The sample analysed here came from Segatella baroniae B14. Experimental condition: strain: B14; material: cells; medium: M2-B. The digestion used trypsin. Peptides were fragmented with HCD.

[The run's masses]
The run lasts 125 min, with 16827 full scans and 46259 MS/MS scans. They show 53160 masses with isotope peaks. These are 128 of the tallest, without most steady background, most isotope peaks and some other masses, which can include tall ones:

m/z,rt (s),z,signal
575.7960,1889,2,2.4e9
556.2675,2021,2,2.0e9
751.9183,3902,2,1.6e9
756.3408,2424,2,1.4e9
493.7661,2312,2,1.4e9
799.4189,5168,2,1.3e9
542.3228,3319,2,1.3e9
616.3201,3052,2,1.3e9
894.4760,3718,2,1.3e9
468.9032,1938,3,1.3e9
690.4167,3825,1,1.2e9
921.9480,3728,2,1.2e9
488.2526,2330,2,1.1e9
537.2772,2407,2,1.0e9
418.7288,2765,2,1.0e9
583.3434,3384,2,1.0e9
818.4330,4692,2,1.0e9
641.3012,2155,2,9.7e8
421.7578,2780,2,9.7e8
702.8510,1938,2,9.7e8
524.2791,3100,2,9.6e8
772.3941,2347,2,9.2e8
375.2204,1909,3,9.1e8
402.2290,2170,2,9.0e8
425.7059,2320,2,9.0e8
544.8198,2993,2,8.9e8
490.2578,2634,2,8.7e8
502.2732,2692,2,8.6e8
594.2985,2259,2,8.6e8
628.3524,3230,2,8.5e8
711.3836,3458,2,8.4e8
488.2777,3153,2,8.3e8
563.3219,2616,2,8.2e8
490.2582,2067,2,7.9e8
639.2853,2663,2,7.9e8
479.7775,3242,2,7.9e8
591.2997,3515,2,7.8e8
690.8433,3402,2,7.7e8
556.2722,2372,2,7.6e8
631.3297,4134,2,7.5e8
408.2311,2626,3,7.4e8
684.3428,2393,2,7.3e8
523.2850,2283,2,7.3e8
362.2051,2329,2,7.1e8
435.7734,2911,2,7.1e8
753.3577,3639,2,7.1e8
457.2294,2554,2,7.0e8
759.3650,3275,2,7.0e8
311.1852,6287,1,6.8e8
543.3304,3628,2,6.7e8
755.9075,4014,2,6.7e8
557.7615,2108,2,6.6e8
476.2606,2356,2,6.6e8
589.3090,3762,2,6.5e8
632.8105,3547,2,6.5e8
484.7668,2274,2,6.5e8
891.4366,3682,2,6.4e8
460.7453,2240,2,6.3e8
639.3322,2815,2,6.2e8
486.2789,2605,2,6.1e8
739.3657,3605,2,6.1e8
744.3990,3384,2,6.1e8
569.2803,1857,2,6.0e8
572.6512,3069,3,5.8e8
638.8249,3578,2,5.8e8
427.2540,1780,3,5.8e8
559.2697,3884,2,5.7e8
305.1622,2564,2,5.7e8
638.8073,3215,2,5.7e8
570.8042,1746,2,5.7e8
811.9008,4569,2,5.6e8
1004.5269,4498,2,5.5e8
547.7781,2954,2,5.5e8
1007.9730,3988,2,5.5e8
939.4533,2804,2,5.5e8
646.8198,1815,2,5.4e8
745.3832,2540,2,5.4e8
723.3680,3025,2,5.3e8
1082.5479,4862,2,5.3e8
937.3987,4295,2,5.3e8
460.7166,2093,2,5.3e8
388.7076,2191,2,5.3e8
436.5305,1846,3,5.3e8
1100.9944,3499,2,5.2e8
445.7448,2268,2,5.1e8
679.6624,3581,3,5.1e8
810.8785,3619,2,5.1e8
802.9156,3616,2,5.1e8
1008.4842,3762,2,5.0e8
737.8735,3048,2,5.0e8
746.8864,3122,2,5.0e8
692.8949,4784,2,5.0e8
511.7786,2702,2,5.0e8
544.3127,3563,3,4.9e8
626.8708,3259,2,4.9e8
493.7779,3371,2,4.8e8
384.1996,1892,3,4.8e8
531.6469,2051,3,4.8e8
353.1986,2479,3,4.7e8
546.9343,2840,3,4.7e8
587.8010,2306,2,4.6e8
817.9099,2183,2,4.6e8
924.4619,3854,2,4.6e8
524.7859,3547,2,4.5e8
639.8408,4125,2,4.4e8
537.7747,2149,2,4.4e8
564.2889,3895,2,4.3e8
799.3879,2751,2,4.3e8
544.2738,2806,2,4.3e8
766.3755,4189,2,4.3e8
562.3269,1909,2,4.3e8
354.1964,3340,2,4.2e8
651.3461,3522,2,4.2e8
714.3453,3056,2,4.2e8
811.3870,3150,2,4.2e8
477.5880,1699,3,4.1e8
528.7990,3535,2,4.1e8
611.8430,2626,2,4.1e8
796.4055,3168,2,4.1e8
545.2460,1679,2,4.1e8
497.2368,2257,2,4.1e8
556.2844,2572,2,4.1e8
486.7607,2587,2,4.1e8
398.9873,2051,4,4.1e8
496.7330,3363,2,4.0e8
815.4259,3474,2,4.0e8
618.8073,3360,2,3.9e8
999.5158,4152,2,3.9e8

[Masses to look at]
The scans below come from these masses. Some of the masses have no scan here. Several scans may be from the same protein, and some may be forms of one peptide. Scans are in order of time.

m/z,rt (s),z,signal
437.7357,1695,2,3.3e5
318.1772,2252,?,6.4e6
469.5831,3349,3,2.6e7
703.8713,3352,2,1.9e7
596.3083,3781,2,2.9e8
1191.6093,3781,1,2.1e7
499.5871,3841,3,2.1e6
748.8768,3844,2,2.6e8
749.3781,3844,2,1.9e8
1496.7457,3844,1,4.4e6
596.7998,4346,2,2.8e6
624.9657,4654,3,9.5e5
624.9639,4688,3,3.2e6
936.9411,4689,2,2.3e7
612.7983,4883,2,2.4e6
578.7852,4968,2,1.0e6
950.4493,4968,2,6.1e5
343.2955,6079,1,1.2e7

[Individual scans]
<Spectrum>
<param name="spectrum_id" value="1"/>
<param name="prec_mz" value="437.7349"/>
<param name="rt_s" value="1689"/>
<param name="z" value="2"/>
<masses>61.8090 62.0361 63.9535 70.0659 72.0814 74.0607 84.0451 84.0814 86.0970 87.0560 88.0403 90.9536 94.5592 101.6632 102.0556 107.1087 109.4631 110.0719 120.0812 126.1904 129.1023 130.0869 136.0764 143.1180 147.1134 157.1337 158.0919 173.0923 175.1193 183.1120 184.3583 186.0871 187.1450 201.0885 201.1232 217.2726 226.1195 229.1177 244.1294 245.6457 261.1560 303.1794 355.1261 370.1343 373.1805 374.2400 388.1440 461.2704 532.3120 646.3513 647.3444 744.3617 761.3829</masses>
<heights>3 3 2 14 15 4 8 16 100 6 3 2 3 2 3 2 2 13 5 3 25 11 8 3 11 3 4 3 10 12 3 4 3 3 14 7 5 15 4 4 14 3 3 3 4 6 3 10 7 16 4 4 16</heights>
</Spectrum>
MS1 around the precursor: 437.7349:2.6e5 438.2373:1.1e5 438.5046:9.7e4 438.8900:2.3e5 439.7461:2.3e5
Annotated peaks:
ion	m/z
y1 +K	147.1134
y2 +N	261.1560
y3 +L	374.2400
y4 +S	461.2704
y5 +A	532.3120
y6 +N	646.3513
y7 +D	761.3829
b2 +LD	229.1177
y1-H2O	129.1023
y1-NH3	130.0869
y2-NH3	244.1294
y7-NH3	744.3617
a2	201.1232
internal NA-CO	158.0919
internal NA	186.0871
internal DNAS	388.1440
imm K-NH3	84.0814
imm L/I	86.0970
imm N	87.0560
imm D	88.0403
Peptide: LDNASLNK [confident]
Source protein: Uncharacterized protein (PBR_0146, D8DXW1, Segatella baroniae)

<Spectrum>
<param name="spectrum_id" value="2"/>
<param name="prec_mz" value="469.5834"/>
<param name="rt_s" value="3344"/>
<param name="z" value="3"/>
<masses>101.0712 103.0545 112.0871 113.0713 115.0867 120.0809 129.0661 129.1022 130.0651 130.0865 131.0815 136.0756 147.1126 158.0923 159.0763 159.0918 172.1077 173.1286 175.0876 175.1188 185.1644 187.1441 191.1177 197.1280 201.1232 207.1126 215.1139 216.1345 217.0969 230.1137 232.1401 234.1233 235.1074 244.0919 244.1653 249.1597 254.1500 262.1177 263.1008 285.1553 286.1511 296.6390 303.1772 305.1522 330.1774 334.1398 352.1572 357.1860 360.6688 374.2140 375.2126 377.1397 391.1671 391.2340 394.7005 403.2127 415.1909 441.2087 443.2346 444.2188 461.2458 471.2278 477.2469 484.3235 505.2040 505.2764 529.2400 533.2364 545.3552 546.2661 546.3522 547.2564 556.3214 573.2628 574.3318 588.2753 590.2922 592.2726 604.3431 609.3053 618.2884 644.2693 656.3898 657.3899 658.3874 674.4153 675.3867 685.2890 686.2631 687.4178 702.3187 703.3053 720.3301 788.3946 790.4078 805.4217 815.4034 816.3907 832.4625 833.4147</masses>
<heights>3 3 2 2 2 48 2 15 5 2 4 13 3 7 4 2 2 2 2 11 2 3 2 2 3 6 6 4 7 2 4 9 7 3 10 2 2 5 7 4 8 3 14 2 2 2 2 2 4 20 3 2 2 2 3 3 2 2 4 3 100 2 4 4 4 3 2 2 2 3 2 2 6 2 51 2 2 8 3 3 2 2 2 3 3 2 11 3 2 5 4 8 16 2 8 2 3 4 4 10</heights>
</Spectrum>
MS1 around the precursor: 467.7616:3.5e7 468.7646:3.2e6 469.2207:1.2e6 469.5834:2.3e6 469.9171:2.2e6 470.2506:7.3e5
Annotated peaks:
ion	m/z
y1 +R	175.1188
y2 +G	232.1401
y3 +A	303.1772
y4 +A	374.2140
y5 +S	461.2458
y6 +L	574.3318
y7 +I	687.4178
b2 +SK	216.1345
b3 +N	330.1774
b4 +F	477.2469
b5 +D	592.2726
b5(2+)	296.6390
b6 +Q	720.3301
b6(2+)	360.6688
b7 +I	833.4147
y1-NH3	158.0923
y2-NH3	215.1139
y3-NH3	286.1511
y4-NH3	357.1860
y5-H2O	443.2346
y5-NH3	444.2188
y6-H2O	556.3214
b6-H2O	702.3187
b6-NH3	703.3053
b6-NH3(2+)	352.1572
b7-H2O	815.4034
b7-NH3	816.3907
a7	805.4217
internal AG	129.0661
internal SA-CO	131.0815
internal SA	159.0763
internal LS-CO	173.1286
internal LS	201.1232
internal SAA	230.1137
internal NF-CO	234.1233
internal FD-CO	235.1074
internal DQ	244.0919
internal NF	262.1177
internal FD	263.1008
internal NFDQ	505.2040
imm Q	101.0712
imm R-NH3	112.0871
imm F	120.0809
Peptide: SKNFDQILSAAGR [confident]
Source protein: Uncharacterized protein (PBR_0146, D8DXW1, Segatella baroniae)

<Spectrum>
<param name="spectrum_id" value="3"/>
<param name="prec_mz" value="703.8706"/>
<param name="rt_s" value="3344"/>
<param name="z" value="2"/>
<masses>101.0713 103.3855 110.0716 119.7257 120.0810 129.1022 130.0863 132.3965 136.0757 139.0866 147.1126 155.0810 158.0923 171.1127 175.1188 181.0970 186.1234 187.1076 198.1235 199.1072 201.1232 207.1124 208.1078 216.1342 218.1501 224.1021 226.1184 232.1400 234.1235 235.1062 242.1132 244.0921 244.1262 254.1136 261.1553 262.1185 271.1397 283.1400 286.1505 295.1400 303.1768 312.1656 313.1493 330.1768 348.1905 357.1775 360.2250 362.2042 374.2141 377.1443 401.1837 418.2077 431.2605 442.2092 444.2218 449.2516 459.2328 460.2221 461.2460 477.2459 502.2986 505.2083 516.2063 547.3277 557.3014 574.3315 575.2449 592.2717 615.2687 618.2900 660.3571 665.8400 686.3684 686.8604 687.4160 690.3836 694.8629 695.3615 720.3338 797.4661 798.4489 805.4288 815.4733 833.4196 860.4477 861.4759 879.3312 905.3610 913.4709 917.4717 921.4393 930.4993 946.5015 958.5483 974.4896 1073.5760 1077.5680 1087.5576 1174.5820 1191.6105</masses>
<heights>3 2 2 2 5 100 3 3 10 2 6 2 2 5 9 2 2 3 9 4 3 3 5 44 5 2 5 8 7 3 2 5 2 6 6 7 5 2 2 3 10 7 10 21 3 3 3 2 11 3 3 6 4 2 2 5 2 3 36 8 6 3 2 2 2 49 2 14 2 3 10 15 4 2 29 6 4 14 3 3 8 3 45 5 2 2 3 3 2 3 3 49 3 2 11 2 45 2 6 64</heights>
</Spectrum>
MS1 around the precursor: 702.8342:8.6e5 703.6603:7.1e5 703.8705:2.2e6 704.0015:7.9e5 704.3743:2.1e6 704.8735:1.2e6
Same neutral mass as scan 2, in a different charge state and at about the same time. The peaks in common include scan 2's b7, y1, y2, y3, y4, y5, y6 and y7.
Annotated peaks:
ion	m/z
y1 +R	175.1188
y2 +G	232.1400
y3 +A	303.1768
y4 +A	374.2141
y5 +S	461.2460
y6 +L	574.3315
y7 +I	687.4160
y8 +Q	815.4733
y9 +D	930.4993
y10 +F	1077.5680
y11 +N	1191.6105
y12(2+) +K	660.3571
b2 +SK	216.1342
b3 +N	330.1768
b4 +F	477.2459
b5 +D	592.2717
b6 +Q	720.3338
b7 +I	833.4196
b8 +L	946.5015
y1-NH3	158.0923
y3-NH3	286.1505
y5-NH3	444.2218
y6-NH3	557.3014
y8-H2O	797.4661
y8-NH3	798.4489
y9-NH3	913.4709
y11-NH3	1174.5820
b2-H2O	198.1235
b2-NH3	199.1072
b3-H2O	312.1656
b3-NH3	313.1493
b4-H2O	459.2328
b4-NH3	460.2221
b5-NH3	575.2449
a4	449.2516
p-H2O(2+)	694.8629
p-NH3(2+)	695.3615
internal LS	201.1232
internal NF-CO	234.1235
internal DQ	244.0921
internal NF	262.1185
internal DQI	357.1775
internal NFD	377.1443
imm Q	101.0713
imm F	120.0810
Peptide: SKNFDQILSAAGR [confident]
Source protein: Uncharacterized protein (PBR_0146, D8DXW1, Segatella baroniae)
Apparently also in the isolation window: ATQENGAYSLVGGGDSVAAVNK/3 at m/z 703.34, with y1 147.1126, y2 261.1553, y3 360.2250, y4 431.2605, y5 502.2986, y9 860.4477, y10 917.4717, y11 974.4896

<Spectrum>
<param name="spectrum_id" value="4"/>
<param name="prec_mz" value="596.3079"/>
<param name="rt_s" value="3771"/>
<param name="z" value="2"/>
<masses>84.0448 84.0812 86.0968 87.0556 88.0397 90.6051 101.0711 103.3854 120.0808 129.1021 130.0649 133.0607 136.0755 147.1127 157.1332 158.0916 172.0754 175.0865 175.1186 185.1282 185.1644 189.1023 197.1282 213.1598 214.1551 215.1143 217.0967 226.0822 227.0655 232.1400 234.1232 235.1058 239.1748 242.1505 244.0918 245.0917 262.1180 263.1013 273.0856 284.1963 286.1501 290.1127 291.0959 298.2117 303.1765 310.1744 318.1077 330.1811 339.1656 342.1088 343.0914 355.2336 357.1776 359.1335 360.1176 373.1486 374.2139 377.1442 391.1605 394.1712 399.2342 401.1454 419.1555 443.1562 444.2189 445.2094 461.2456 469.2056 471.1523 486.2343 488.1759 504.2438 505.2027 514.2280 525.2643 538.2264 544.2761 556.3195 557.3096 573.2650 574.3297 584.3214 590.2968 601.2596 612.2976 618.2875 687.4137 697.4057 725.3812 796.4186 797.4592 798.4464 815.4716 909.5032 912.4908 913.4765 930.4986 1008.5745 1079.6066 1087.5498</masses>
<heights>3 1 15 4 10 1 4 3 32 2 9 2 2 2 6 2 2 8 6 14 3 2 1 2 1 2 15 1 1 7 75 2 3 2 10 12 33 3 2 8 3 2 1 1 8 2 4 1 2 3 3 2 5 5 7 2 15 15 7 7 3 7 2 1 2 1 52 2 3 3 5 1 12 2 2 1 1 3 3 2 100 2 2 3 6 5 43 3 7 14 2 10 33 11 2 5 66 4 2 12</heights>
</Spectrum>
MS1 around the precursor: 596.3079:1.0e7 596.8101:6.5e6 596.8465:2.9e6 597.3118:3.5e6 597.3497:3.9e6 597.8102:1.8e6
Against scan 3, the neutral mass is about 215.13 Da lighter. Shared peaks include scan 3's y2, y3, y4, y5, y6, y7, y8 and y9. Shifted by that mass: scan 3's b4 to 262.1180 (b2 here), b5 to 377.1442 (b3 here), b6 to 505.2027 (b4 here), b7 to 618.2875 (b5 here).
Annotated peaks:
ion	m/z
y1 +R	175.1186
y2 +G	232.1400
y3 +A	303.1765
y4 +A	374.2139
y5 +S	461.2456
y6 +L	574.3297
y7 +I	687.4137
y8 +Q	815.4716
y9 +D	930.4986
b2 +NF	262.1180
b3 +D	377.1442
b4 +Q	505.2027
b5 +I	618.2875
y1-NH3	158.0916
y2-NH3	215.1143
y3-NH3	286.1501
y5-NH3	444.2189
y6-H2O	556.3195
y8-H2O	797.4592
y8-NH3	798.4464
y8-H2O(2+)	399.2342
y9-H2O	912.4908
y9-NH3	913.4765
b2-NH3	245.0917
b3-H2O	359.1335
b3-NH3	360.1176
b4-NH3	488.1759
b5-NH3	601.2596
a1	87.0556
a2	234.1232
internal QI-CO	214.1551
internal FD-CO	235.1058
internal QI	242.1505
internal DQ	244.0918
internal FD	263.1013
internal QIL	355.2336
internal DQI	357.1776
internal FDQ	391.1605
internal FDQI	504.2438
imm Q-NH3	84.0448
imm L/I	86.0968
imm D	88.0397
imm Q	101.0711
imm F	120.0808
Peptide: NFDQILSAAGR [confident]
Source protein: Uncharacterized protein (PBR_0146, D8DXW1, Segatella baroniae)

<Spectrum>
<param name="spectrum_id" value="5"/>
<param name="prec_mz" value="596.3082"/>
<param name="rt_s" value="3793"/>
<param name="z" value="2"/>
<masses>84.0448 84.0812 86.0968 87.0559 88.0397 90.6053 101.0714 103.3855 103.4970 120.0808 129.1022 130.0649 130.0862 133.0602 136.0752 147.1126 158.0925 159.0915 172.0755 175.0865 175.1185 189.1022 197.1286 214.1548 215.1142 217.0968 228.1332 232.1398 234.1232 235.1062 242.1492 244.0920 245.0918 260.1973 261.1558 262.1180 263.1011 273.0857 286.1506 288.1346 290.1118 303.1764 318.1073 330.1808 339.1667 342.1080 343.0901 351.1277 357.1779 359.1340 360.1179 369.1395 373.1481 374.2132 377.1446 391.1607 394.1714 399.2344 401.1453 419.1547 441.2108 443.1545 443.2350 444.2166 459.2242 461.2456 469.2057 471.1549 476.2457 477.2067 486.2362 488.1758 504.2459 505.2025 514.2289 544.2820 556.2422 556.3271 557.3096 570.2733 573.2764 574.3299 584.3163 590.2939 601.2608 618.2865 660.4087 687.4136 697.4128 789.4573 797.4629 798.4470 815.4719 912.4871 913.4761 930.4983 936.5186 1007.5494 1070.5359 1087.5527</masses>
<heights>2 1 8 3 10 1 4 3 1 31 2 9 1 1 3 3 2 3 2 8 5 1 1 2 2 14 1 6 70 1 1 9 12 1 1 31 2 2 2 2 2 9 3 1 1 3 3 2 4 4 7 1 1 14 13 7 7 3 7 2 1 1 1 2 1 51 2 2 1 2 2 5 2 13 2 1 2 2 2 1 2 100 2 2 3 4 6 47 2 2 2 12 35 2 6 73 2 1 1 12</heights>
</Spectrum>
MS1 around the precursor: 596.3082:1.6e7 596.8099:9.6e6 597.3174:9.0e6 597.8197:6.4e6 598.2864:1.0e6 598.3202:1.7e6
Same precursor as scan 4 and at about the same time. Recurring here: scan 4's y2, y3, y4, y5, y6, y7, y8 and y9.
Annotated peaks:
ion	m/z
y1 +R	175.1185
y2 +G	232.1398
y3 +A	303.1764
y4 +A	374.2132
y5 +S	461.2456
y6 +L	574.3299
y7 +I	687.4136
y8 +Q	815.4719
y9 +D	930.4983
b2 +NF	262.1180
b3 +D	377.1446
b4 +Q	505.2025
b5 +I	618.2865
y1-NH3	158.0925
y2-NH3	215.1142
y3-NH3	286.1506
y5-H2O	443.2350
y5-NH3	444.2166
y8-H2O	797.4629
y8-NH3	798.4470
y8-H2O(2+)	399.2344
y9-H2O	912.4871
y9-NH3	913.4761
b2-NH3	245.0918
b3-H2O	359.1340
b3-NH3	360.1179
b4-NH3	488.1758
b5-NH3	601.2608
a1	87.0559
a2	234.1232
a4	477.2067
a5	590.2939
internal QI-CO	214.1548
internal FD-CO	235.1062
internal QI	242.1492
internal DQ	244.0920
internal FD	263.1011
internal DQI	357.1779
internal FDQ	391.1607
internal FDQI	504.2459
imm Q-NH3	84.0448
imm L/I	86.0968
imm D	88.0397
imm Q	101.0714
imm F	120.0808
Peptide: NFDQILSAAGR [confident]
Source protein: Uncharacterized protein (PBR_0146, D8DXW1, Segatella baroniae)

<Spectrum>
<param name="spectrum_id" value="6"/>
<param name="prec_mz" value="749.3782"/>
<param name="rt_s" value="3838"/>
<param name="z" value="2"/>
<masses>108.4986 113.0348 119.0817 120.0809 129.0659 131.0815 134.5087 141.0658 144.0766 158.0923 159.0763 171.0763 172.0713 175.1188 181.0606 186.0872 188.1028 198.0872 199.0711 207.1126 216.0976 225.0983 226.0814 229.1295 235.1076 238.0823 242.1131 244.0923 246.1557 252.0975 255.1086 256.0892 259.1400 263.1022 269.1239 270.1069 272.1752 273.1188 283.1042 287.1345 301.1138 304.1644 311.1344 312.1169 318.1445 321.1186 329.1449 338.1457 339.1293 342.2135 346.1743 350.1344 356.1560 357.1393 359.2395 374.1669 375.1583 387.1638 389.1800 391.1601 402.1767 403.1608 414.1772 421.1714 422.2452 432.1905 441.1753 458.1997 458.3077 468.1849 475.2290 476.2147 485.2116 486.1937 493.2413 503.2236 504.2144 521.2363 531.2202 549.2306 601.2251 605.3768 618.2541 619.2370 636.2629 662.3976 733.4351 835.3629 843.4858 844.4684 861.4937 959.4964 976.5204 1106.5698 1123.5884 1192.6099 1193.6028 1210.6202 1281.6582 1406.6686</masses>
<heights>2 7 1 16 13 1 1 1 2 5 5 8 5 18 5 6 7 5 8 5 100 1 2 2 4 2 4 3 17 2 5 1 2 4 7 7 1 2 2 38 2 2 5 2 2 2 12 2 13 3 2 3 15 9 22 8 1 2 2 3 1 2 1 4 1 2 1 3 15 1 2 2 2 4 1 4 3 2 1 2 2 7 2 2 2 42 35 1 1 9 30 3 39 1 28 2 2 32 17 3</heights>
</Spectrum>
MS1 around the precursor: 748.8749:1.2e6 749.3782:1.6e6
Annotated peaks:
ion	m/z
y1 +R	175.1188
y2 +A	246.1557
y3 +L	359.2395
y4 +V	458.3077
y5 +F	605.3768
y6 +G	662.3976
y7 +A	733.4351
y8 +Q	861.4937
y9 +D	976.5204
y10 +F	1123.5884
y11 +S	1210.6202
y12 +A	1281.6582
b2 +TN	216.0976
b3 +A	287.1345
b4 +S	374.1669
b5 +F	521.2363
b6 +D	636.2629
b8 +QA	835.3629
y1-NH3	158.0923
y2-NH3	229.1295
y3-NH3	342.2135
y8-NH3	844.4684
y9-NH3	959.4964
y10-NH3	1106.5698
y11-H2O	1192.6099
y11-NH3	1193.6028
b2-H2O	198.0872
b2-NH3	199.0711
b3-H2O	269.1239
b3-NH3	270.1069
b4-H2O	356.1560
b4-NH3	357.1393
b5-H2O	503.2236
b6-H2O	618.2541
b6-NH3	619.2370
a2	188.1028
a3	259.1400
a4	346.1743
a5	493.2413
internal AG	129.0659
internal AS-CO	131.0815
internal AS-H2O	141.0658
internal AS	159.0763
internal NA	186.0872
internal SF-CO	207.1126
internal SF	235.1076
internal DQ	244.0923
internal NAS-H2O	255.1086
internal FD	263.1022
internal NAS	273.1188
internal GFV	304.1644
internal SFD	350.1344
internal FDQ	391.1601
internal ASFD	421.1714
imm F	120.0809
Peptide: TNASFDQAGFVLAR selected as M+1 [confident]
Source protein: Uncharacterized protein (PBR_0146, D8DXW1, Segatella baroniae)

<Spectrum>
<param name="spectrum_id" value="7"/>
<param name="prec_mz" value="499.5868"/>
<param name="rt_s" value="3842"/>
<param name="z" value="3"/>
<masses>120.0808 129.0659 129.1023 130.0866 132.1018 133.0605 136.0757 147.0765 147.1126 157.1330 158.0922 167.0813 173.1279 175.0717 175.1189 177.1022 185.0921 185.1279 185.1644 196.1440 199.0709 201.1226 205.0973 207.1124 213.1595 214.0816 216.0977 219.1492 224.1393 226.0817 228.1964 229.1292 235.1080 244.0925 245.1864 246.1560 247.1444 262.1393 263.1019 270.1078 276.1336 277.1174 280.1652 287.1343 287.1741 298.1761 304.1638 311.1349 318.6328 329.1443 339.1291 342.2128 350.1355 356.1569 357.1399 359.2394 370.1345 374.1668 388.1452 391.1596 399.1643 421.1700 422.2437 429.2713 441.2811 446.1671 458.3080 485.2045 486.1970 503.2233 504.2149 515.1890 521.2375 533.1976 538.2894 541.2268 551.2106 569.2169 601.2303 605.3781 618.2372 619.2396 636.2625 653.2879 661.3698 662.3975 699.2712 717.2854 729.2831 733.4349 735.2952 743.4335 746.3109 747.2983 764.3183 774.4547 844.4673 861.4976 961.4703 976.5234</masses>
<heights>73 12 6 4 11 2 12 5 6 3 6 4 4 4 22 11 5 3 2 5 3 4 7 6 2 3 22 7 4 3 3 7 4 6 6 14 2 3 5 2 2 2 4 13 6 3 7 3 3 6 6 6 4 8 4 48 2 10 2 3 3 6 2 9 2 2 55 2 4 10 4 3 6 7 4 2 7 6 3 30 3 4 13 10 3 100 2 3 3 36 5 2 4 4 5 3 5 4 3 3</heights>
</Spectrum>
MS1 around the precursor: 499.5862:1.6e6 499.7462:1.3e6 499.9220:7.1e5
Annotated peaks:
ion	m/z
y1 +R	175.1189
y2 +A	246.1560
y3 +L	359.2394
y4 +V	458.3080
y5 +F	605.3781
y6 +G	662.3975
y7 +A	733.4349
y8 +Q	861.4976
y9 +D	976.5234
b2 +TN	216.0977
b3 +A	287.1343
b4 +S	374.1668
b5 +F	521.2375
b6 +D	636.2625
b7 +Q	764.3183
y1-NH3	158.0922
y2-NH3	229.1292
y3-NH3	342.2128
y4-NH3	441.2811
y8-NH3	844.4673
b2-NH3	199.0709
b3-NH3	270.1078
b4-H2O	356.1569
b4-NH3	357.1399
b5-H2O	503.2233
b6-NH3	619.2396
b7-H2O	746.3109
b7-NH3	747.2983
internal AG	129.0659
internal LA-CO	157.1330
internal GF-CO	177.1022
internal LA	185.1279
internal VL-CO	185.1644
internal GF	205.0973
internal SF-CO	207.1124
internal VL	213.1595
internal FV-CO	219.1492
internal SF	235.1080
internal DQ	244.0925
internal FV	247.1444
internal FD	263.1019
internal AGF	276.1336
internal GFV	304.1638
internal SFD	350.1355
internal FDQ	391.1596
internal ASFD	421.1700
imm F	120.0808
Peptide: TNASFDQAGFVLAR [confident]
Source protein: Uncharacterized protein (PBR_0146, D8DXW1, Segatella baroniae)

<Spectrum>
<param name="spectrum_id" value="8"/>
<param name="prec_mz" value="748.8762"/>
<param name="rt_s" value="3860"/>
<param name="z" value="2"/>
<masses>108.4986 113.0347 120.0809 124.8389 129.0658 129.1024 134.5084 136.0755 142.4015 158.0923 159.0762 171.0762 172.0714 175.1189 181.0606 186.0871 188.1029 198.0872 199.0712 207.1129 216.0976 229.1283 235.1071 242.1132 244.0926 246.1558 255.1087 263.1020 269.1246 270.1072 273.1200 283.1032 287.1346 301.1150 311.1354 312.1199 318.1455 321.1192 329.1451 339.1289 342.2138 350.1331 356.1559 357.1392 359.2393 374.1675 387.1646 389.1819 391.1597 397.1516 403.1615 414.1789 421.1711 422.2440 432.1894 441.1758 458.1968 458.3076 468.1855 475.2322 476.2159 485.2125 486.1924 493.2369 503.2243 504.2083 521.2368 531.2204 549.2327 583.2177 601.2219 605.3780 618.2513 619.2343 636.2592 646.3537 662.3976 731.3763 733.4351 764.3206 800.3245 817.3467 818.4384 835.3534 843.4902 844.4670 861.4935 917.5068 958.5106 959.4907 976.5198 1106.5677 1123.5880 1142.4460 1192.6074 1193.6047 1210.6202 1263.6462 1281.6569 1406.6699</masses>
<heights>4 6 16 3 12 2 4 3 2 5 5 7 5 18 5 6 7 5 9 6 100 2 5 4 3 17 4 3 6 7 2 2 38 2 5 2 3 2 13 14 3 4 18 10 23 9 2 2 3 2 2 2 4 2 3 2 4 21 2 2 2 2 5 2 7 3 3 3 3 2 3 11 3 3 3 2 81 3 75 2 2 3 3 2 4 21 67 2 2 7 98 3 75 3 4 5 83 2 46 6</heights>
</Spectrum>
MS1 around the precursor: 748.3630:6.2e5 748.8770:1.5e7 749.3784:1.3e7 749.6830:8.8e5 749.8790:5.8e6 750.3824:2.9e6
The same neutral mass as scan 7, in a different charge state and at about the same time. Shared peaks include that scan's y2, y3, y4, y5, y6, y7, y8 and y9.
Annotated peaks:
ion	m/z
y1 +R	175.1189
y2 +A	246.1558
y3 +L	359.2393
y4 +V	458.3076
y5 +F	605.3780
y6 +G	662.3976
y7 +A	733.4351
y8 +Q	861.4935
y9 +D	976.5198
y10 +F	1123.5880
y11 +S	1210.6202
y12 +A	1281.6569
b2 +TN	216.0976
b3 +A	287.1346
b4 +S	374.1675
b5 +F	521.2368
b6 +D	636.2592
b7 +Q	764.3206
b8 +A	835.3534
y1-NH3	158.0923
y2-NH3	229.1283
y3-NH3	342.2138
y8-NH3	844.4670
y9-H2O	958.5106
y9-NH3	959.4907
y10-NH3	1106.5677
y11-H2O	1192.6074
y12-H2O	1263.6462
b2-H2O	198.0872
b2-NH3	199.0712
b3-H2O	269.1246
b3-NH3	270.1072
b4-H2O	356.1559
b4-NH3	357.1392
b5-H2O	503.2243
b5-NH3	504.2083
b6-H2O	618.2513
b6-NH3	619.2343
b8-H2O	817.3467
a2	188.1029
a5	493.2369
internal AG	129.0658
internal AS	159.0762
internal NA	186.0871
internal SF-CO	207.1129
internal SF	235.1071
internal DQ	244.0926
internal NAS-H2O	255.1087
internal FD	263.1020
internal NAS	273.1200
internal SFD	350.1331
internal FDQ	391.1597
internal ASFD	421.1711
imm F	120.0809
y11-H2O M+1	1193.6047
Peptide: TNASFDQAGFVLAR [confident]
Source protein: Uncharacterized protein (PBR_0146, D8DXW1, Segatella baroniae)

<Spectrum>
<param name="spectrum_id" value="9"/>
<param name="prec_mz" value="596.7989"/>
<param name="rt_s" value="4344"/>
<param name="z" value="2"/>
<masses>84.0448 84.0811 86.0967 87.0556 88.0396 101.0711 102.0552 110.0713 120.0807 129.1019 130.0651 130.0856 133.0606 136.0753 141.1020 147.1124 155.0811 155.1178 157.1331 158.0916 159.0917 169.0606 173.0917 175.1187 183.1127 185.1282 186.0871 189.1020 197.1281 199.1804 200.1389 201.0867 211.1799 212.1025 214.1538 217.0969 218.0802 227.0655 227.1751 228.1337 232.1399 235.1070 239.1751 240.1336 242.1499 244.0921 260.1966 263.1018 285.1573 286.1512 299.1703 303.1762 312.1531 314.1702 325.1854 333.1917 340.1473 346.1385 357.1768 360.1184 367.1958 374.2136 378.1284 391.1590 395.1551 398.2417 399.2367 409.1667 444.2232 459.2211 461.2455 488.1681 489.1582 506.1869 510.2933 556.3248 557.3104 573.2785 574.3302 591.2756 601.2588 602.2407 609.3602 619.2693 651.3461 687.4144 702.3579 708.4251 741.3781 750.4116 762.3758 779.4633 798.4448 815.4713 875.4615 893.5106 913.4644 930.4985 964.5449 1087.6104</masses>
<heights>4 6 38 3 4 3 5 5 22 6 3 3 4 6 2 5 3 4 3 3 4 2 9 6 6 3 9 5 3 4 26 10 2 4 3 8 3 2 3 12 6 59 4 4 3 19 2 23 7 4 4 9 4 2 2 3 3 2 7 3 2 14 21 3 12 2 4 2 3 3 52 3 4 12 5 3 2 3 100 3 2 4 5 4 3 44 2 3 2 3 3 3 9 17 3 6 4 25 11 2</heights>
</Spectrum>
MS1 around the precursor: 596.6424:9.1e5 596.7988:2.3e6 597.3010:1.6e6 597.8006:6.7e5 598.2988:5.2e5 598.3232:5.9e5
Against scan 5, this peptide measures about 0.98 Da heavier. Recurring here: that scan's y2, y3, y4, y5, y6, y7, y8 and y9. Moved by the same mass: scan 5's b2 to 263.1018, b3 to 378.1284, b4 to 506.1869, b5 to 619.2693.
Annotated peaks:
ion	m/z
y1 +R	175.1187
y2 +G	232.1399
y3 +A	303.1762
y4 +A	374.2136
y5 +S	461.2455
y6 +L	574.3302
y7 +I	687.4144
y8 +Q	815.4713
y9 +D	930.4985
b2 +N[Deamidated]F	263.1018
b3 +D	378.1284
b4 +Q	506.1869
b5 +I	619.2693
y1-NH3	158.0916
y3-NH3	286.1512
y5-NH3	444.2232
y8-NH3	798.4448
y8-H2O(2+)	399.2367
y9-NH3	913.4644
b3-H2O	360.1184
b4-NH3	489.1582
b5-H2O	601.2588
b5-NH3	602.2407
a1	88.0396
a2	235.1070
a5	591.2756
internal IL-CO	199.1804
internal QI-CO	214.1538
internal IL	227.1751
internal QI	242.1499
internal DQ	244.0921
internal DQI	357.1768
internal FDQ	391.1590
imm Q-NH3	84.0448
imm L/I	86.0967
imm Q	101.0711
imm F	120.0807
Peptide: N[Deamidated]FDQILSAAGR [confident]
Source protein: Uncharacterized protein (PBR_0146, D8DXW1, Segatella baroniae)

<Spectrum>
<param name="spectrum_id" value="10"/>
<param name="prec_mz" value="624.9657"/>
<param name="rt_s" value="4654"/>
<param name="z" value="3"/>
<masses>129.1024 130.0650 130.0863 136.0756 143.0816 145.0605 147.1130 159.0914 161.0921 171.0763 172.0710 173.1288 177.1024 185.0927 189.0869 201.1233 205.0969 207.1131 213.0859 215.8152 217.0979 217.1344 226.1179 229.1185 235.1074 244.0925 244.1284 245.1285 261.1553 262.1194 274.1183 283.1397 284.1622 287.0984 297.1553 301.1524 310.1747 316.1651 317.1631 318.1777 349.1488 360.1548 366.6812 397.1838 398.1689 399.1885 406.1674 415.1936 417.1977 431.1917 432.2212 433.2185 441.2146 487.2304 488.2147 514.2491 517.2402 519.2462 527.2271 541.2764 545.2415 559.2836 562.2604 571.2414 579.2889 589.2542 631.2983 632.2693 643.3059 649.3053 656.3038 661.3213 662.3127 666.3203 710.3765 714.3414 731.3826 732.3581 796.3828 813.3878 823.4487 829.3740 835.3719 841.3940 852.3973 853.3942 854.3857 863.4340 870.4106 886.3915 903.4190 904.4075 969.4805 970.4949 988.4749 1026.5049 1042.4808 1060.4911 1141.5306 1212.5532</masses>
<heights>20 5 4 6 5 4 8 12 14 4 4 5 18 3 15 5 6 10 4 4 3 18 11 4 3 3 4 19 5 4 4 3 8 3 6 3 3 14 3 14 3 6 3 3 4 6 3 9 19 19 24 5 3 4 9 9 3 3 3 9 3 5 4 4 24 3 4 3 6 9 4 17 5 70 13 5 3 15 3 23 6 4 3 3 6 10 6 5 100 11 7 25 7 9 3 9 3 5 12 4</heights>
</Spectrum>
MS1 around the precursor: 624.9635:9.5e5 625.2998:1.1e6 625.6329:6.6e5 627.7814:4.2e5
Annotated peaks:
ion	m/z
y1 +K	147.1130
y2 +N	261.1553
y3 +G	318.1777
y4 +N	432.2212
y5 +F	579.2889
y6 +S	666.3203
y7 +F	813.3878
y8 +G	870.4106
y9 +V	969.4805
y10 +G	1026.5049
y11 +N[Deamidated]	1141.5306
y12 +A	1212.5532
b2 +TS	189.0869
b4 +LD	417.1977
b5 +P	514.2491
b6 +F	661.3213
b7 +A	732.3581
b9 +N[Deamidated]G	904.4075
b11 +VG	1060.4911
y1-H2O	129.1024
y1-NH3	130.0863
y2-NH3	244.1284
y3-NH3	301.1524
y4-NH3	415.1936
y5-NH3	562.2604
y8-H2O	852.3973
y8-NH3	853.3942
b2-H2O	171.0763
b3-H2O	284.1622
b4-H2O	399.1885
b6-H2O	643.3059
b7-H2O	714.3414
b8-H2O	829.3740
b9-H2O	886.3915
b11-H2O	1042.4808
a2	161.0921
internal NG	172.0710
internal SL-CO	173.1288
internal GF-CO	177.1024
internal DP-CO	185.0927
internal SL	201.1233
internal GF	205.0969
internal FS-CO	207.1131
internal DP	213.0859
internal FS-H2O	217.0979
internal PF-CO	217.1344
internal LD	229.1185
internal FS	235.1074
internal AN[Deamidated]G	244.0925
internal PF	245.1285
internal FN	262.1194
internal PFA	316.1651
internal SFN	349.1488
internal DPF	360.1548
internal DPFA	431.1917
internal PFAN[Deamidated]G	488.2147
Peptide: TSLDPFAN[Deamidated]GVGFSFNGNK [confident]
Source protein: Uncharacterized protein (PBR_0146, D8DXW1, Segatella baroniae)

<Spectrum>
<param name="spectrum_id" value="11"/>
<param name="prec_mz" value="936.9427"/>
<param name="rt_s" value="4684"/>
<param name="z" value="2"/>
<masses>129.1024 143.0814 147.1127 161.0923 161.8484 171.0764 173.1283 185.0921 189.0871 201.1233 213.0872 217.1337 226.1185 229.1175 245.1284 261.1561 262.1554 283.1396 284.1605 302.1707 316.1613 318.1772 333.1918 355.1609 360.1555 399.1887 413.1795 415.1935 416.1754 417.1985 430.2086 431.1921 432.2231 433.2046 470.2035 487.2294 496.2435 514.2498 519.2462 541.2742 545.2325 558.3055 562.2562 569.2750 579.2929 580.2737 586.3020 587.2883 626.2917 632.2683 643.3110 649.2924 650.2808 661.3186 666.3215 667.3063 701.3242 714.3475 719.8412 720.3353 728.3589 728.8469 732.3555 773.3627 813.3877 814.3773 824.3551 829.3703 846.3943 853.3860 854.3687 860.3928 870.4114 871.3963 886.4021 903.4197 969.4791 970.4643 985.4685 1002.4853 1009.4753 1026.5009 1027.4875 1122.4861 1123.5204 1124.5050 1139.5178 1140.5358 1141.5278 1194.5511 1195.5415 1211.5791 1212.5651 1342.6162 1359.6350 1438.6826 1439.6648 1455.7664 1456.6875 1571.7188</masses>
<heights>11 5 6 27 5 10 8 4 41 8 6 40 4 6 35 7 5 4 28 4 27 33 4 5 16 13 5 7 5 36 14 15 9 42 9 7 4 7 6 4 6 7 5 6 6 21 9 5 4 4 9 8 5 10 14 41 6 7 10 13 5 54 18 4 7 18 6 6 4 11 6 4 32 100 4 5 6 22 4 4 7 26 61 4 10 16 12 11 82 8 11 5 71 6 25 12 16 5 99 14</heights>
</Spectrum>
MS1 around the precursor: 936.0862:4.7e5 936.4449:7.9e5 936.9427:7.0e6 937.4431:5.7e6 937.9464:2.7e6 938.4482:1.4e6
The same neutral mass as scan 10, at another charge. A modification may sit on another residue here, which would move the fragments between the two sites. Shared peaks include scan 10's b5, b6, b7, y1, y2, y3, y11 and y12.
Annotated peaks:
ion	m/z
y1 +K	147.1127
y2 +N	261.1561
y3 +G	318.1772
y4 +N[Deamidated]	433.2046
y5 +F	580.2737
y6 +S	667.3063
y7 +F	814.3773
y8 +G	871.3963
y9 +V	970.4643
y10 +G	1027.4875
y11 +N	1141.5278
y12 +A	1212.5651
y13 +F	1359.6350
y14 +P	1456.6875
y14(2+)	728.8469
y15 +D	1571.7188
b2 +TS	189.0871
b3 +L	302.1707
b4 +D	417.1985
b5 +P	514.2498
b6 +F	661.3186
b7 +A	732.3555
b8 +N	846.3943
b9 +G	903.4197
b10 +V	1002.4853
y1-H2O	129.1024
y4-H2O	415.1935
y4-NH3	416.1754
y6-H2O	649.2924
y6-NH3	650.2808
y8-H2O	853.3860
y8-NH3	854.3687
y10-H2O	1009.4753
y11-H2O	1123.5204
y11-NH3	1124.5050
y11-H2O(2+)	562.2562
y12-H2O	1194.5511
y12-NH3	1195.5415
y13-NH3	1342.6162
y14-H2O	1438.6826
y14-NH3	1439.6648
y14-H2O(2+)	719.8412
y14-NH3(2+)	720.3353
b2-H2O	171.0764
b3-H2O	284.1605
b4-H2O	399.1887
b5-H2O	496.2435
b6-H2O	643.3110
b7-H2O	714.3475
b8-NH3	829.3703
b10-NH3	985.4685
a2	161.0923
internal SL-CO	173.1283
internal DP-CO	185.0921
internal SL	201.1233
internal DP	213.0872
internal PF-CO	217.1337
internal LD	229.1175
internal PF	245.1284
internal DPF	360.1555
internal PFAN	430.2086
internal DPFA	431.1921
internal PFANG	487.2294
internal PFANGV	586.3020
Peptide: TSLDPFANGVGFSFN[Deamidated]GNK [confident]
Source protein: Uncharacterized protein (PBR_0146, D8DXW1, Segatella baroniae)

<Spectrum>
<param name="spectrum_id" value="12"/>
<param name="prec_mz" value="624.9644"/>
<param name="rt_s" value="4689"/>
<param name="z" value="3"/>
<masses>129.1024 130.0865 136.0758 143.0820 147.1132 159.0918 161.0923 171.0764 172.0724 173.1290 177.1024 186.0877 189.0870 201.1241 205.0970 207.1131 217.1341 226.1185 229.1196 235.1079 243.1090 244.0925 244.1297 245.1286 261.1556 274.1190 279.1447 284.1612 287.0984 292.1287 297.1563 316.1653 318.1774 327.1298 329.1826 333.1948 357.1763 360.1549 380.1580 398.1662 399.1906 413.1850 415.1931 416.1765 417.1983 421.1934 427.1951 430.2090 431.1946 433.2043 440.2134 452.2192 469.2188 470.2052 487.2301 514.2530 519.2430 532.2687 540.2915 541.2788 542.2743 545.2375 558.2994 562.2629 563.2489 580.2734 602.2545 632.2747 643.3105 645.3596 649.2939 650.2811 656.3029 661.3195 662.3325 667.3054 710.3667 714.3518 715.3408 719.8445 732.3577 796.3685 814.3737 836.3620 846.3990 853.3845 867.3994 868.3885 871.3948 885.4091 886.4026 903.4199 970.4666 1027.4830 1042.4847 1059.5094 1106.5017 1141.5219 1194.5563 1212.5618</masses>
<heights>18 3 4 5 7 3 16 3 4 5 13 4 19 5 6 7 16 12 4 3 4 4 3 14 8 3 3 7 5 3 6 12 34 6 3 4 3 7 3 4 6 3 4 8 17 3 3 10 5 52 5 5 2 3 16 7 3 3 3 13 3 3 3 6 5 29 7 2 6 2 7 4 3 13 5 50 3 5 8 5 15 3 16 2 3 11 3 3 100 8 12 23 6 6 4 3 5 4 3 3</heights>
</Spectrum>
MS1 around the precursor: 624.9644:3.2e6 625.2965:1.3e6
The same neutral mass as scan 11, at another charge and at about the same time. The peaks in common include that scan's y5, y6, y7, y8, y9, y10, y11 and y12.
Annotated peaks:
ion	m/z
y1 +K	147.1132
y2 +N	261.1556
y3 +G	318.1774
y4 +N[Deamidated]	433.2043
y5 +F	580.2734
y6 +S	667.3054
y7 +F	814.3737
y8 +G	871.3948
y9 +V	970.4666
y10 +G	1027.4830
y11 +N	1141.5219
y12 +A	1212.5618
b2 +TS	189.0870
b4 +LD	417.1983
b5 +P	514.2530
b6 +F	661.3195
b7 +A	732.3577
b8 +N	846.3990
b9 +G	903.4199
b11 +VG	1059.5094
y1-H2O	129.1024
y1-NH3	130.0865
y2-NH3	244.1297
y4-H2O	415.1931
y4-NH3	416.1765
y5-NH3	563.2489
y6-H2O	649.2939
y6-NH3	650.2811
y7-H2O	796.3685
y8-H2O	853.3845
y8-H2O(2+)	427.1951
y11-H2O(2+)	562.2629
y12-H2O	1194.5563
y14-H2O(2+)	719.8445
b2-H2O	171.0764
b3-H2O	284.1612
b4-H2O	399.1906
b6-H2O	643.3105
b7-H2O	714.3518
b9-H2O	885.4091
b11-NH3	1042.4847
a2	161.0923
internal NG	172.0724
internal SL-CO	173.1290
internal GF-CO	177.1024
internal AN	186.0877
internal SL	201.1241
internal GF	205.0970
internal FS-CO	207.1131
internal PF-CO	217.1341
internal LD	229.1196
internal FS	235.1079
internal ANG	243.1090
internal PF	245.1286
internal GFS-H2O	274.1190
internal N[Deamidated]GN	287.0984
internal GFS	292.1287
internal PFA	316.1653
internal DPF	360.1549
internal PFAN	430.2090
internal DPFA	431.1946
internal PFANG	487.2301
Peptide: TSLDPFANGVGFSFN[Deamidated]GNK [confident]
Source protein: Uncharacterized protein (PBR_0146, D8DXW1, Segatella baroniae)

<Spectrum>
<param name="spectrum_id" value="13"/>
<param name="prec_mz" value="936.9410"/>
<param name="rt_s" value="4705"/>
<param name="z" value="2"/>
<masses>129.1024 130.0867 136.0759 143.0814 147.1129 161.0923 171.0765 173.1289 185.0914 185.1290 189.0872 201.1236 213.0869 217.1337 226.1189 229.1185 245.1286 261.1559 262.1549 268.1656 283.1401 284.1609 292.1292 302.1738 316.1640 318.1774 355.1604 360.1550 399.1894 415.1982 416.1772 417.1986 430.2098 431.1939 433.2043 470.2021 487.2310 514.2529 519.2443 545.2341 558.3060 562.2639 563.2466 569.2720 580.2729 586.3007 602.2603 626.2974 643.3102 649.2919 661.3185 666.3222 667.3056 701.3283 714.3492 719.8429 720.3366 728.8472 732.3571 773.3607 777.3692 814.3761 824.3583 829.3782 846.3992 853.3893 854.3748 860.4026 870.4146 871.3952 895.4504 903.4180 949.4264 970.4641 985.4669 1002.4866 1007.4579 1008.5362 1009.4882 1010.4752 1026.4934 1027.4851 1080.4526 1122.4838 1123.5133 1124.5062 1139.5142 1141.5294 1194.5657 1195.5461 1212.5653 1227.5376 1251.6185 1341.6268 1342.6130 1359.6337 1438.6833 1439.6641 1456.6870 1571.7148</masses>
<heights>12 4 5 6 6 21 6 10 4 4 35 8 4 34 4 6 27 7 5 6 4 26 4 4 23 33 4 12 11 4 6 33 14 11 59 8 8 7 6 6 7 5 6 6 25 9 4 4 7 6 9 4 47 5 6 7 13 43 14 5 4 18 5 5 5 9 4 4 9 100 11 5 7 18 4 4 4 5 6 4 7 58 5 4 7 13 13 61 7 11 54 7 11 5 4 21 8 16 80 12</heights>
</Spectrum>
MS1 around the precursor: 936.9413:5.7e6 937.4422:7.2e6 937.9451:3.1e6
Same precursor as scan 11 and at about the same time. Recurring here: that scan's y9, y10, y11, y12, y13, y14, y14(2+) and y15.
Annotated peaks:
ion	m/z
y1 +K	147.1129
y2 +N	261.1559
y3 +G	318.1774
y4 +N[Deamidated]	433.2043
y5 +F	580.2729
y6 +S	667.3056
y7 +F	814.3761
y8 +G	871.3952
y9 +V	970.4641
y10 +G	1027.4851
y11 +N	1141.5294
y12 +A	1212.5653
y13 +F	1359.6337
y14 +P	1456.6870
y14(2+)	728.8472
y15 +D	1571.7148
b2 +TS	189.0872
b3 +L	302.1738
b4 +D	417.1986
b5 +P	514.2529
b6 +F	661.3185
b7 +A	732.3571
b8 +N	846.3992
b9 +G	903.4180
b10 +V	1002.4866
y1-H2O	129.1024
y1-NH3	130.0867
y4-NH3	416.1772
y5-NH3	563.2466
y6-H2O	649.2919
y8-H2O	853.3893
y8-NH3	854.3748
y11-H2O	1123.5133
y11-NH3	1124.5062
y11-H2O(2+)	562.2639
y12-H2O	1194.5657
y12-NH3	1195.5461
y13-H2O	1341.6268
y13-NH3	1342.6130
y14-H2O	1438.6833
y14-NH3	1439.6641
y14-H2O(2+)	719.8429
y14-NH3(2+)	720.3366
b2-H2O	171.0765
b3-H2O	284.1609
b4-H2O	399.1894
b6-H2O	643.3102
b7-H2O	714.3492
b8-NH3	829.3782
b10-NH3	985.4669
a2	161.0923
internal SL-CO	173.1289
internal DP-CO	185.0914
internal SL	201.1236
internal DP	213.0869
internal PF-CO	217.1337
internal LD	229.1185
internal PF	245.1286
internal GFS	292.1292
internal PFA	316.1640
internal DPF	360.1550
internal PFAN	430.2098
internal DPFA	431.1939
internal PFANG	487.2310
internal PFANGV	586.3007
Peptide: TSLDPFANGVGFSFN[Deamidated]GNK [confident]
Source protein: Uncharacterized protein (PBR_0146, D8DXW1, Segatella baroniae)

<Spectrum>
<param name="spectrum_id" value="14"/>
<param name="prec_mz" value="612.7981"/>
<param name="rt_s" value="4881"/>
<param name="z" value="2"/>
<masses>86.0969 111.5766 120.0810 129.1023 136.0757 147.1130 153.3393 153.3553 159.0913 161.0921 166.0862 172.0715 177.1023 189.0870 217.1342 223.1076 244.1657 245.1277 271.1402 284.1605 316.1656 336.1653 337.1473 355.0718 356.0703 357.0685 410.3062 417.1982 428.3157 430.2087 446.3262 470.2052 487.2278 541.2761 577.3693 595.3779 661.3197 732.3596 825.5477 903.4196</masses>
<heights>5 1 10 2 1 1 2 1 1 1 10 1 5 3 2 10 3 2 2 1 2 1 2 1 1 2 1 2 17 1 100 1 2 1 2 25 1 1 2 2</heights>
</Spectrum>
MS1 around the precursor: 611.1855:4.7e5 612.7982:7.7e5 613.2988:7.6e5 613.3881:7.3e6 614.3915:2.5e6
Compared with scan 13, the neutral mass is about 648.29 Da lighter. The peaks in common include that scan's b2, b4, b6, b7 and b9. Moved by the same mass: that scan's y7 to 166.0862 (y1 here), y8 to 223.1076 (y2 here).
Annotated peaks:
ion	m/z
y1 +F	166.0862
y2 +G	223.1076
b2 +TS	189.0870
b4 +LD	417.1982
b6 +PF	661.3197
b7 +A	732.3596
b9 +NG	903.4196
b3-H2O	284.1605
a2	161.0921
imm L/I	86.0969
imm F	120.0810
Peptide: TSLDPFANGVGF [confident]
Source protein: Uncharacterized protein (PBR_0146, D8DXW1, Segatella baroniae)

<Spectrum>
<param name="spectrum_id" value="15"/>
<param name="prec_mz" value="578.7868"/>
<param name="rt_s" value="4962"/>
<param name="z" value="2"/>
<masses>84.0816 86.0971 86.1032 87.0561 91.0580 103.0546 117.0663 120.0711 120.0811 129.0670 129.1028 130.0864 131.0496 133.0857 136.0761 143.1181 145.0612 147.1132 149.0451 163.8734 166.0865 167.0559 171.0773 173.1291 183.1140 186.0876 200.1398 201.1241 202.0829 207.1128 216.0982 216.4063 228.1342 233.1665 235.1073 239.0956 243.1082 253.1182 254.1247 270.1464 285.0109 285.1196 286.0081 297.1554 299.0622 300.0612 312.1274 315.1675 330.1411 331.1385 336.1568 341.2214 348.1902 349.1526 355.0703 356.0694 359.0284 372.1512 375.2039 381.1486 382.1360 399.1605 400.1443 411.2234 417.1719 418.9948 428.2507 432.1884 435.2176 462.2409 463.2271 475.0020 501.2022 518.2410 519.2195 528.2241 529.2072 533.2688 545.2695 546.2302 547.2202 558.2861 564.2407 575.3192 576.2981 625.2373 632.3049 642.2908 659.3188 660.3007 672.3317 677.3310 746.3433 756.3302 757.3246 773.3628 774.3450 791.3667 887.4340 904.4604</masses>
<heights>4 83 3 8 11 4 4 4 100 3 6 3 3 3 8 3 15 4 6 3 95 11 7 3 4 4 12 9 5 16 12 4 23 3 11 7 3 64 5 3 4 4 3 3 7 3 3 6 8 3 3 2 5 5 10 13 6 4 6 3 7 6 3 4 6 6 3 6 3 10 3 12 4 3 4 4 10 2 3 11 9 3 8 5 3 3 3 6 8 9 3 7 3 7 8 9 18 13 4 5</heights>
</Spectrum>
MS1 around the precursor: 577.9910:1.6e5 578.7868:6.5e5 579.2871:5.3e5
Annotated peaks:
ion	m/z
y1 +F	166.0865
y2 +S	253.1182
b2 +SG	145.0612
b3 +A	216.0982
b4 +N	330.1411
b5 +S	417.1719
b6 +F	564.2407
b7 +L	677.3310
b8 +N	791.3667
b9 +L	904.4604
y2-H2O	235.1073
y3-H2O	348.1902
y4-H2O	462.2409
y5-H2O	575.3192
y5-NH3	576.2981
b4-H2O	312.1274
b5-H2O	399.1605
b5-NH3	400.1443
b6-H2O	546.2302
b6-NH3	547.2202
b7-H2O	659.3188
b7-NH3	660.3007
b8-H2O	773.3628
b8-NH3	774.3450
b9-NH3	887.4340
a2	117.0663
internal GA	129.0670
internal LS-CO	173.1291
internal LS-H2O	183.1140
internal AN	186.0876
internal LN-CO	200.1398
internal LS	201.1241
internal NS	202.0829
internal LN	228.1342
internal GAN	243.1082
internal NLS-H2O	297.1554
internal NLS	315.1675
internal NSF-H2O	331.1385
internal LNL	341.2214
internal NSF	349.1526
internal FLN	375.2039
internal LNLS	428.2507
imm L/I	86.0971
imm N	87.0561
imm F	120.0811
Peptide: SGANSFLNLSF [confident]
Source protein: Uncharacterized protein (PBR_0146, D8DXW1, Segatella baroniae)

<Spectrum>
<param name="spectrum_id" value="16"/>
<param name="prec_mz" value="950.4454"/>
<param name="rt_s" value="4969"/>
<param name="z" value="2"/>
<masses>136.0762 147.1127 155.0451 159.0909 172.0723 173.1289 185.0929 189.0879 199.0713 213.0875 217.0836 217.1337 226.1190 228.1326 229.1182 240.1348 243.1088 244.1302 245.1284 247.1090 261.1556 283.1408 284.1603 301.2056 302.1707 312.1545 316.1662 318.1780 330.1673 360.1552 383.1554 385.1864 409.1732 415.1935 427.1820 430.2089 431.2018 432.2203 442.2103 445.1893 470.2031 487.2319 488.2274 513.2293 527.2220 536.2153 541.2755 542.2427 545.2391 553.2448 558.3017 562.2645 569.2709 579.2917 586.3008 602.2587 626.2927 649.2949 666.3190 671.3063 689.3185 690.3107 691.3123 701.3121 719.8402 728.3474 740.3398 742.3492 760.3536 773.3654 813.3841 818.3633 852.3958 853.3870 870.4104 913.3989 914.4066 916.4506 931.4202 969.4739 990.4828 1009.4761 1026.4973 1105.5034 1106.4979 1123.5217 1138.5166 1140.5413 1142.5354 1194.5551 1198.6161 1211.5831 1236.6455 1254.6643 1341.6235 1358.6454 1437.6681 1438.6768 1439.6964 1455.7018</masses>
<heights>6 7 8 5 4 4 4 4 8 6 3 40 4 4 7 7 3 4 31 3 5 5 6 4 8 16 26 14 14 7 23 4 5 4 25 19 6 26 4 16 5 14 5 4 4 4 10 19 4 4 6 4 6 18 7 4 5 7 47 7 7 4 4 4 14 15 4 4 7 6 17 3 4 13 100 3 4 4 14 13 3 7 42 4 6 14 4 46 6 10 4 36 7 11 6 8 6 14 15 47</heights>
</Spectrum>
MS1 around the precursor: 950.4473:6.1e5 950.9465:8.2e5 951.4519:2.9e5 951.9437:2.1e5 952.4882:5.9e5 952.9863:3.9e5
Relative to scan 10, this peptide measures about 27.00 Da heavier. Recurring here: that scan's y3, y4, y5, y6, y7, y8, y9 and y10. Shifted by that mass: scan 10's b9 to 931.4202.
Annotated peaks:
ion	m/z
y1 +K	147.1127
y2 +N	261.1556
y3 +G	318.1780
y4 +N	432.2203
y5 +F	579.2917
y6 +S	666.3190
y7 +F	813.3841
y8 +G	870.4104
y9 +V	969.4739
y10 +G	1026.4973
y11 +N	1140.5413
y12 +A	1211.5831
y13 +F	1358.6454
y14 +P	1455.7018
y14(2+)	728.3474
b2 +[Formyl]-TS	217.0836
b3 +L	330.1673
b4 +D	445.1893
b5 +P	542.2427
b6 +F	689.3185
b7 +A	760.3536
b9 +NG	931.4202
y2-NH3	244.1302
y4-NH3	415.1935
y5-NH3	562.2645
y6-NH3	649.2949
y8-H2O	852.3958
y8-NH3	853.3870
y10-NH3	1009.4761
y11-NH3	1123.5217
y12-NH3	1194.5551
y13-NH3	1341.6235
y14-H2O	1437.6681
y14-NH3	1438.6768
y14-NH3(2+)	719.8402
b2-H2O	199.0713
b3-H2O	312.1545
b4-H2O	427.1820
b6-H2O	671.3063
b7-H2O	742.3492
b9-H2O	913.3989
b9-NH3	914.4066
a2	189.0879
a3	302.1707
internal NG	172.0723
internal DP-CO	185.0929
internal DP	213.0875
internal PF-CO	217.1337
internal LD	229.1182
internal ANG	243.1088
internal PF	245.1284
internal PFA	316.1662
internal DPF	360.1552
internal PFAN	430.2089
internal PFANG	487.2319
internal PFANGV	586.3008
Peptide: [Formyl]-TSLDPFANGVGFSFNGNK [tentative]; else TS[Formyl]LDPFANGVGFSFNGNK [doubtful]; else T[Formyl]SLDPFANGVGFSFNGNK [doubtful]
Source protein: Uncharacterized protein (PBR_0146, D8DXW1, Segatella baroniae)

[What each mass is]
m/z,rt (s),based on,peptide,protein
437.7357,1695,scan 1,LDNASLNK,Uncharacterized protein (D8DXW1)
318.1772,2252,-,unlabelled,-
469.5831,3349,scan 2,SKNFDQILSAAGR,Uncharacterized protein (D8DXW1)
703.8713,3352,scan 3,SKNFDQILSAAGR,Uncharacterized protein (D8DXW1)
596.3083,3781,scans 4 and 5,NFDQILSAAGR,Uncharacterized protein (D8DXW1)
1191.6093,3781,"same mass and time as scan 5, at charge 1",NFDQILSAAGR,Uncharacterized protein (D8DXW1)
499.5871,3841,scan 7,TNASFDQAGFVLAR,Uncharacterized protein (D8DXW1)
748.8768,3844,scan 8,TNASFDQAGFVLAR,Uncharacterized protein (D8DXW1)
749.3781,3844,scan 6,TNASFDQAGFVLAR selected as M+1,Uncharacterized protein (D8DXW1)
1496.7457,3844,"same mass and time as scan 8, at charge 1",TNASFDQAGFVLAR,Uncharacterized protein (D8DXW1)
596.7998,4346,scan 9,N[Deamidated]FDQILSAAGR,Uncharacterized protein (D8DXW1)
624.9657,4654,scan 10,TSLDPFAN[Deamidated]GVGFSFNGNK,Uncharacterized protein (D8DXW1)
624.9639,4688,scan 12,TSLDPFANGVGFSFN[Deamidated]GNK,Uncharacterized protein (D8DXW1)
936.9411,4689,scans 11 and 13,TSLDPFANGVGFSFN[Deamidated]GNK,Uncharacterized protein (D8DXW1)
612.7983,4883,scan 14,TSLDPFANGVGF,Uncharacterized protein (D8DXW1)
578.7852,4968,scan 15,SGANSFLNLSF,Uncharacterized protein (D8DXW1)
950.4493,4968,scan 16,[Formyl]-TSLDPFANGVGFSFNGNK (site uncertain),Uncharacterized protein (D8DXW1)
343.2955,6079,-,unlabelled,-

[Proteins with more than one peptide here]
- Scans 1, 2, 3, 4, 5, 6, 7, 8, 9, 10, 11, 12, 13, 14, 15 and 16: 7 peptides of Uncharacterized protein (PBR_0146, D8DXW1, Segatella baroniae). These scans cover residues 86-117, 119-129 and 134-154 of its 531 residues.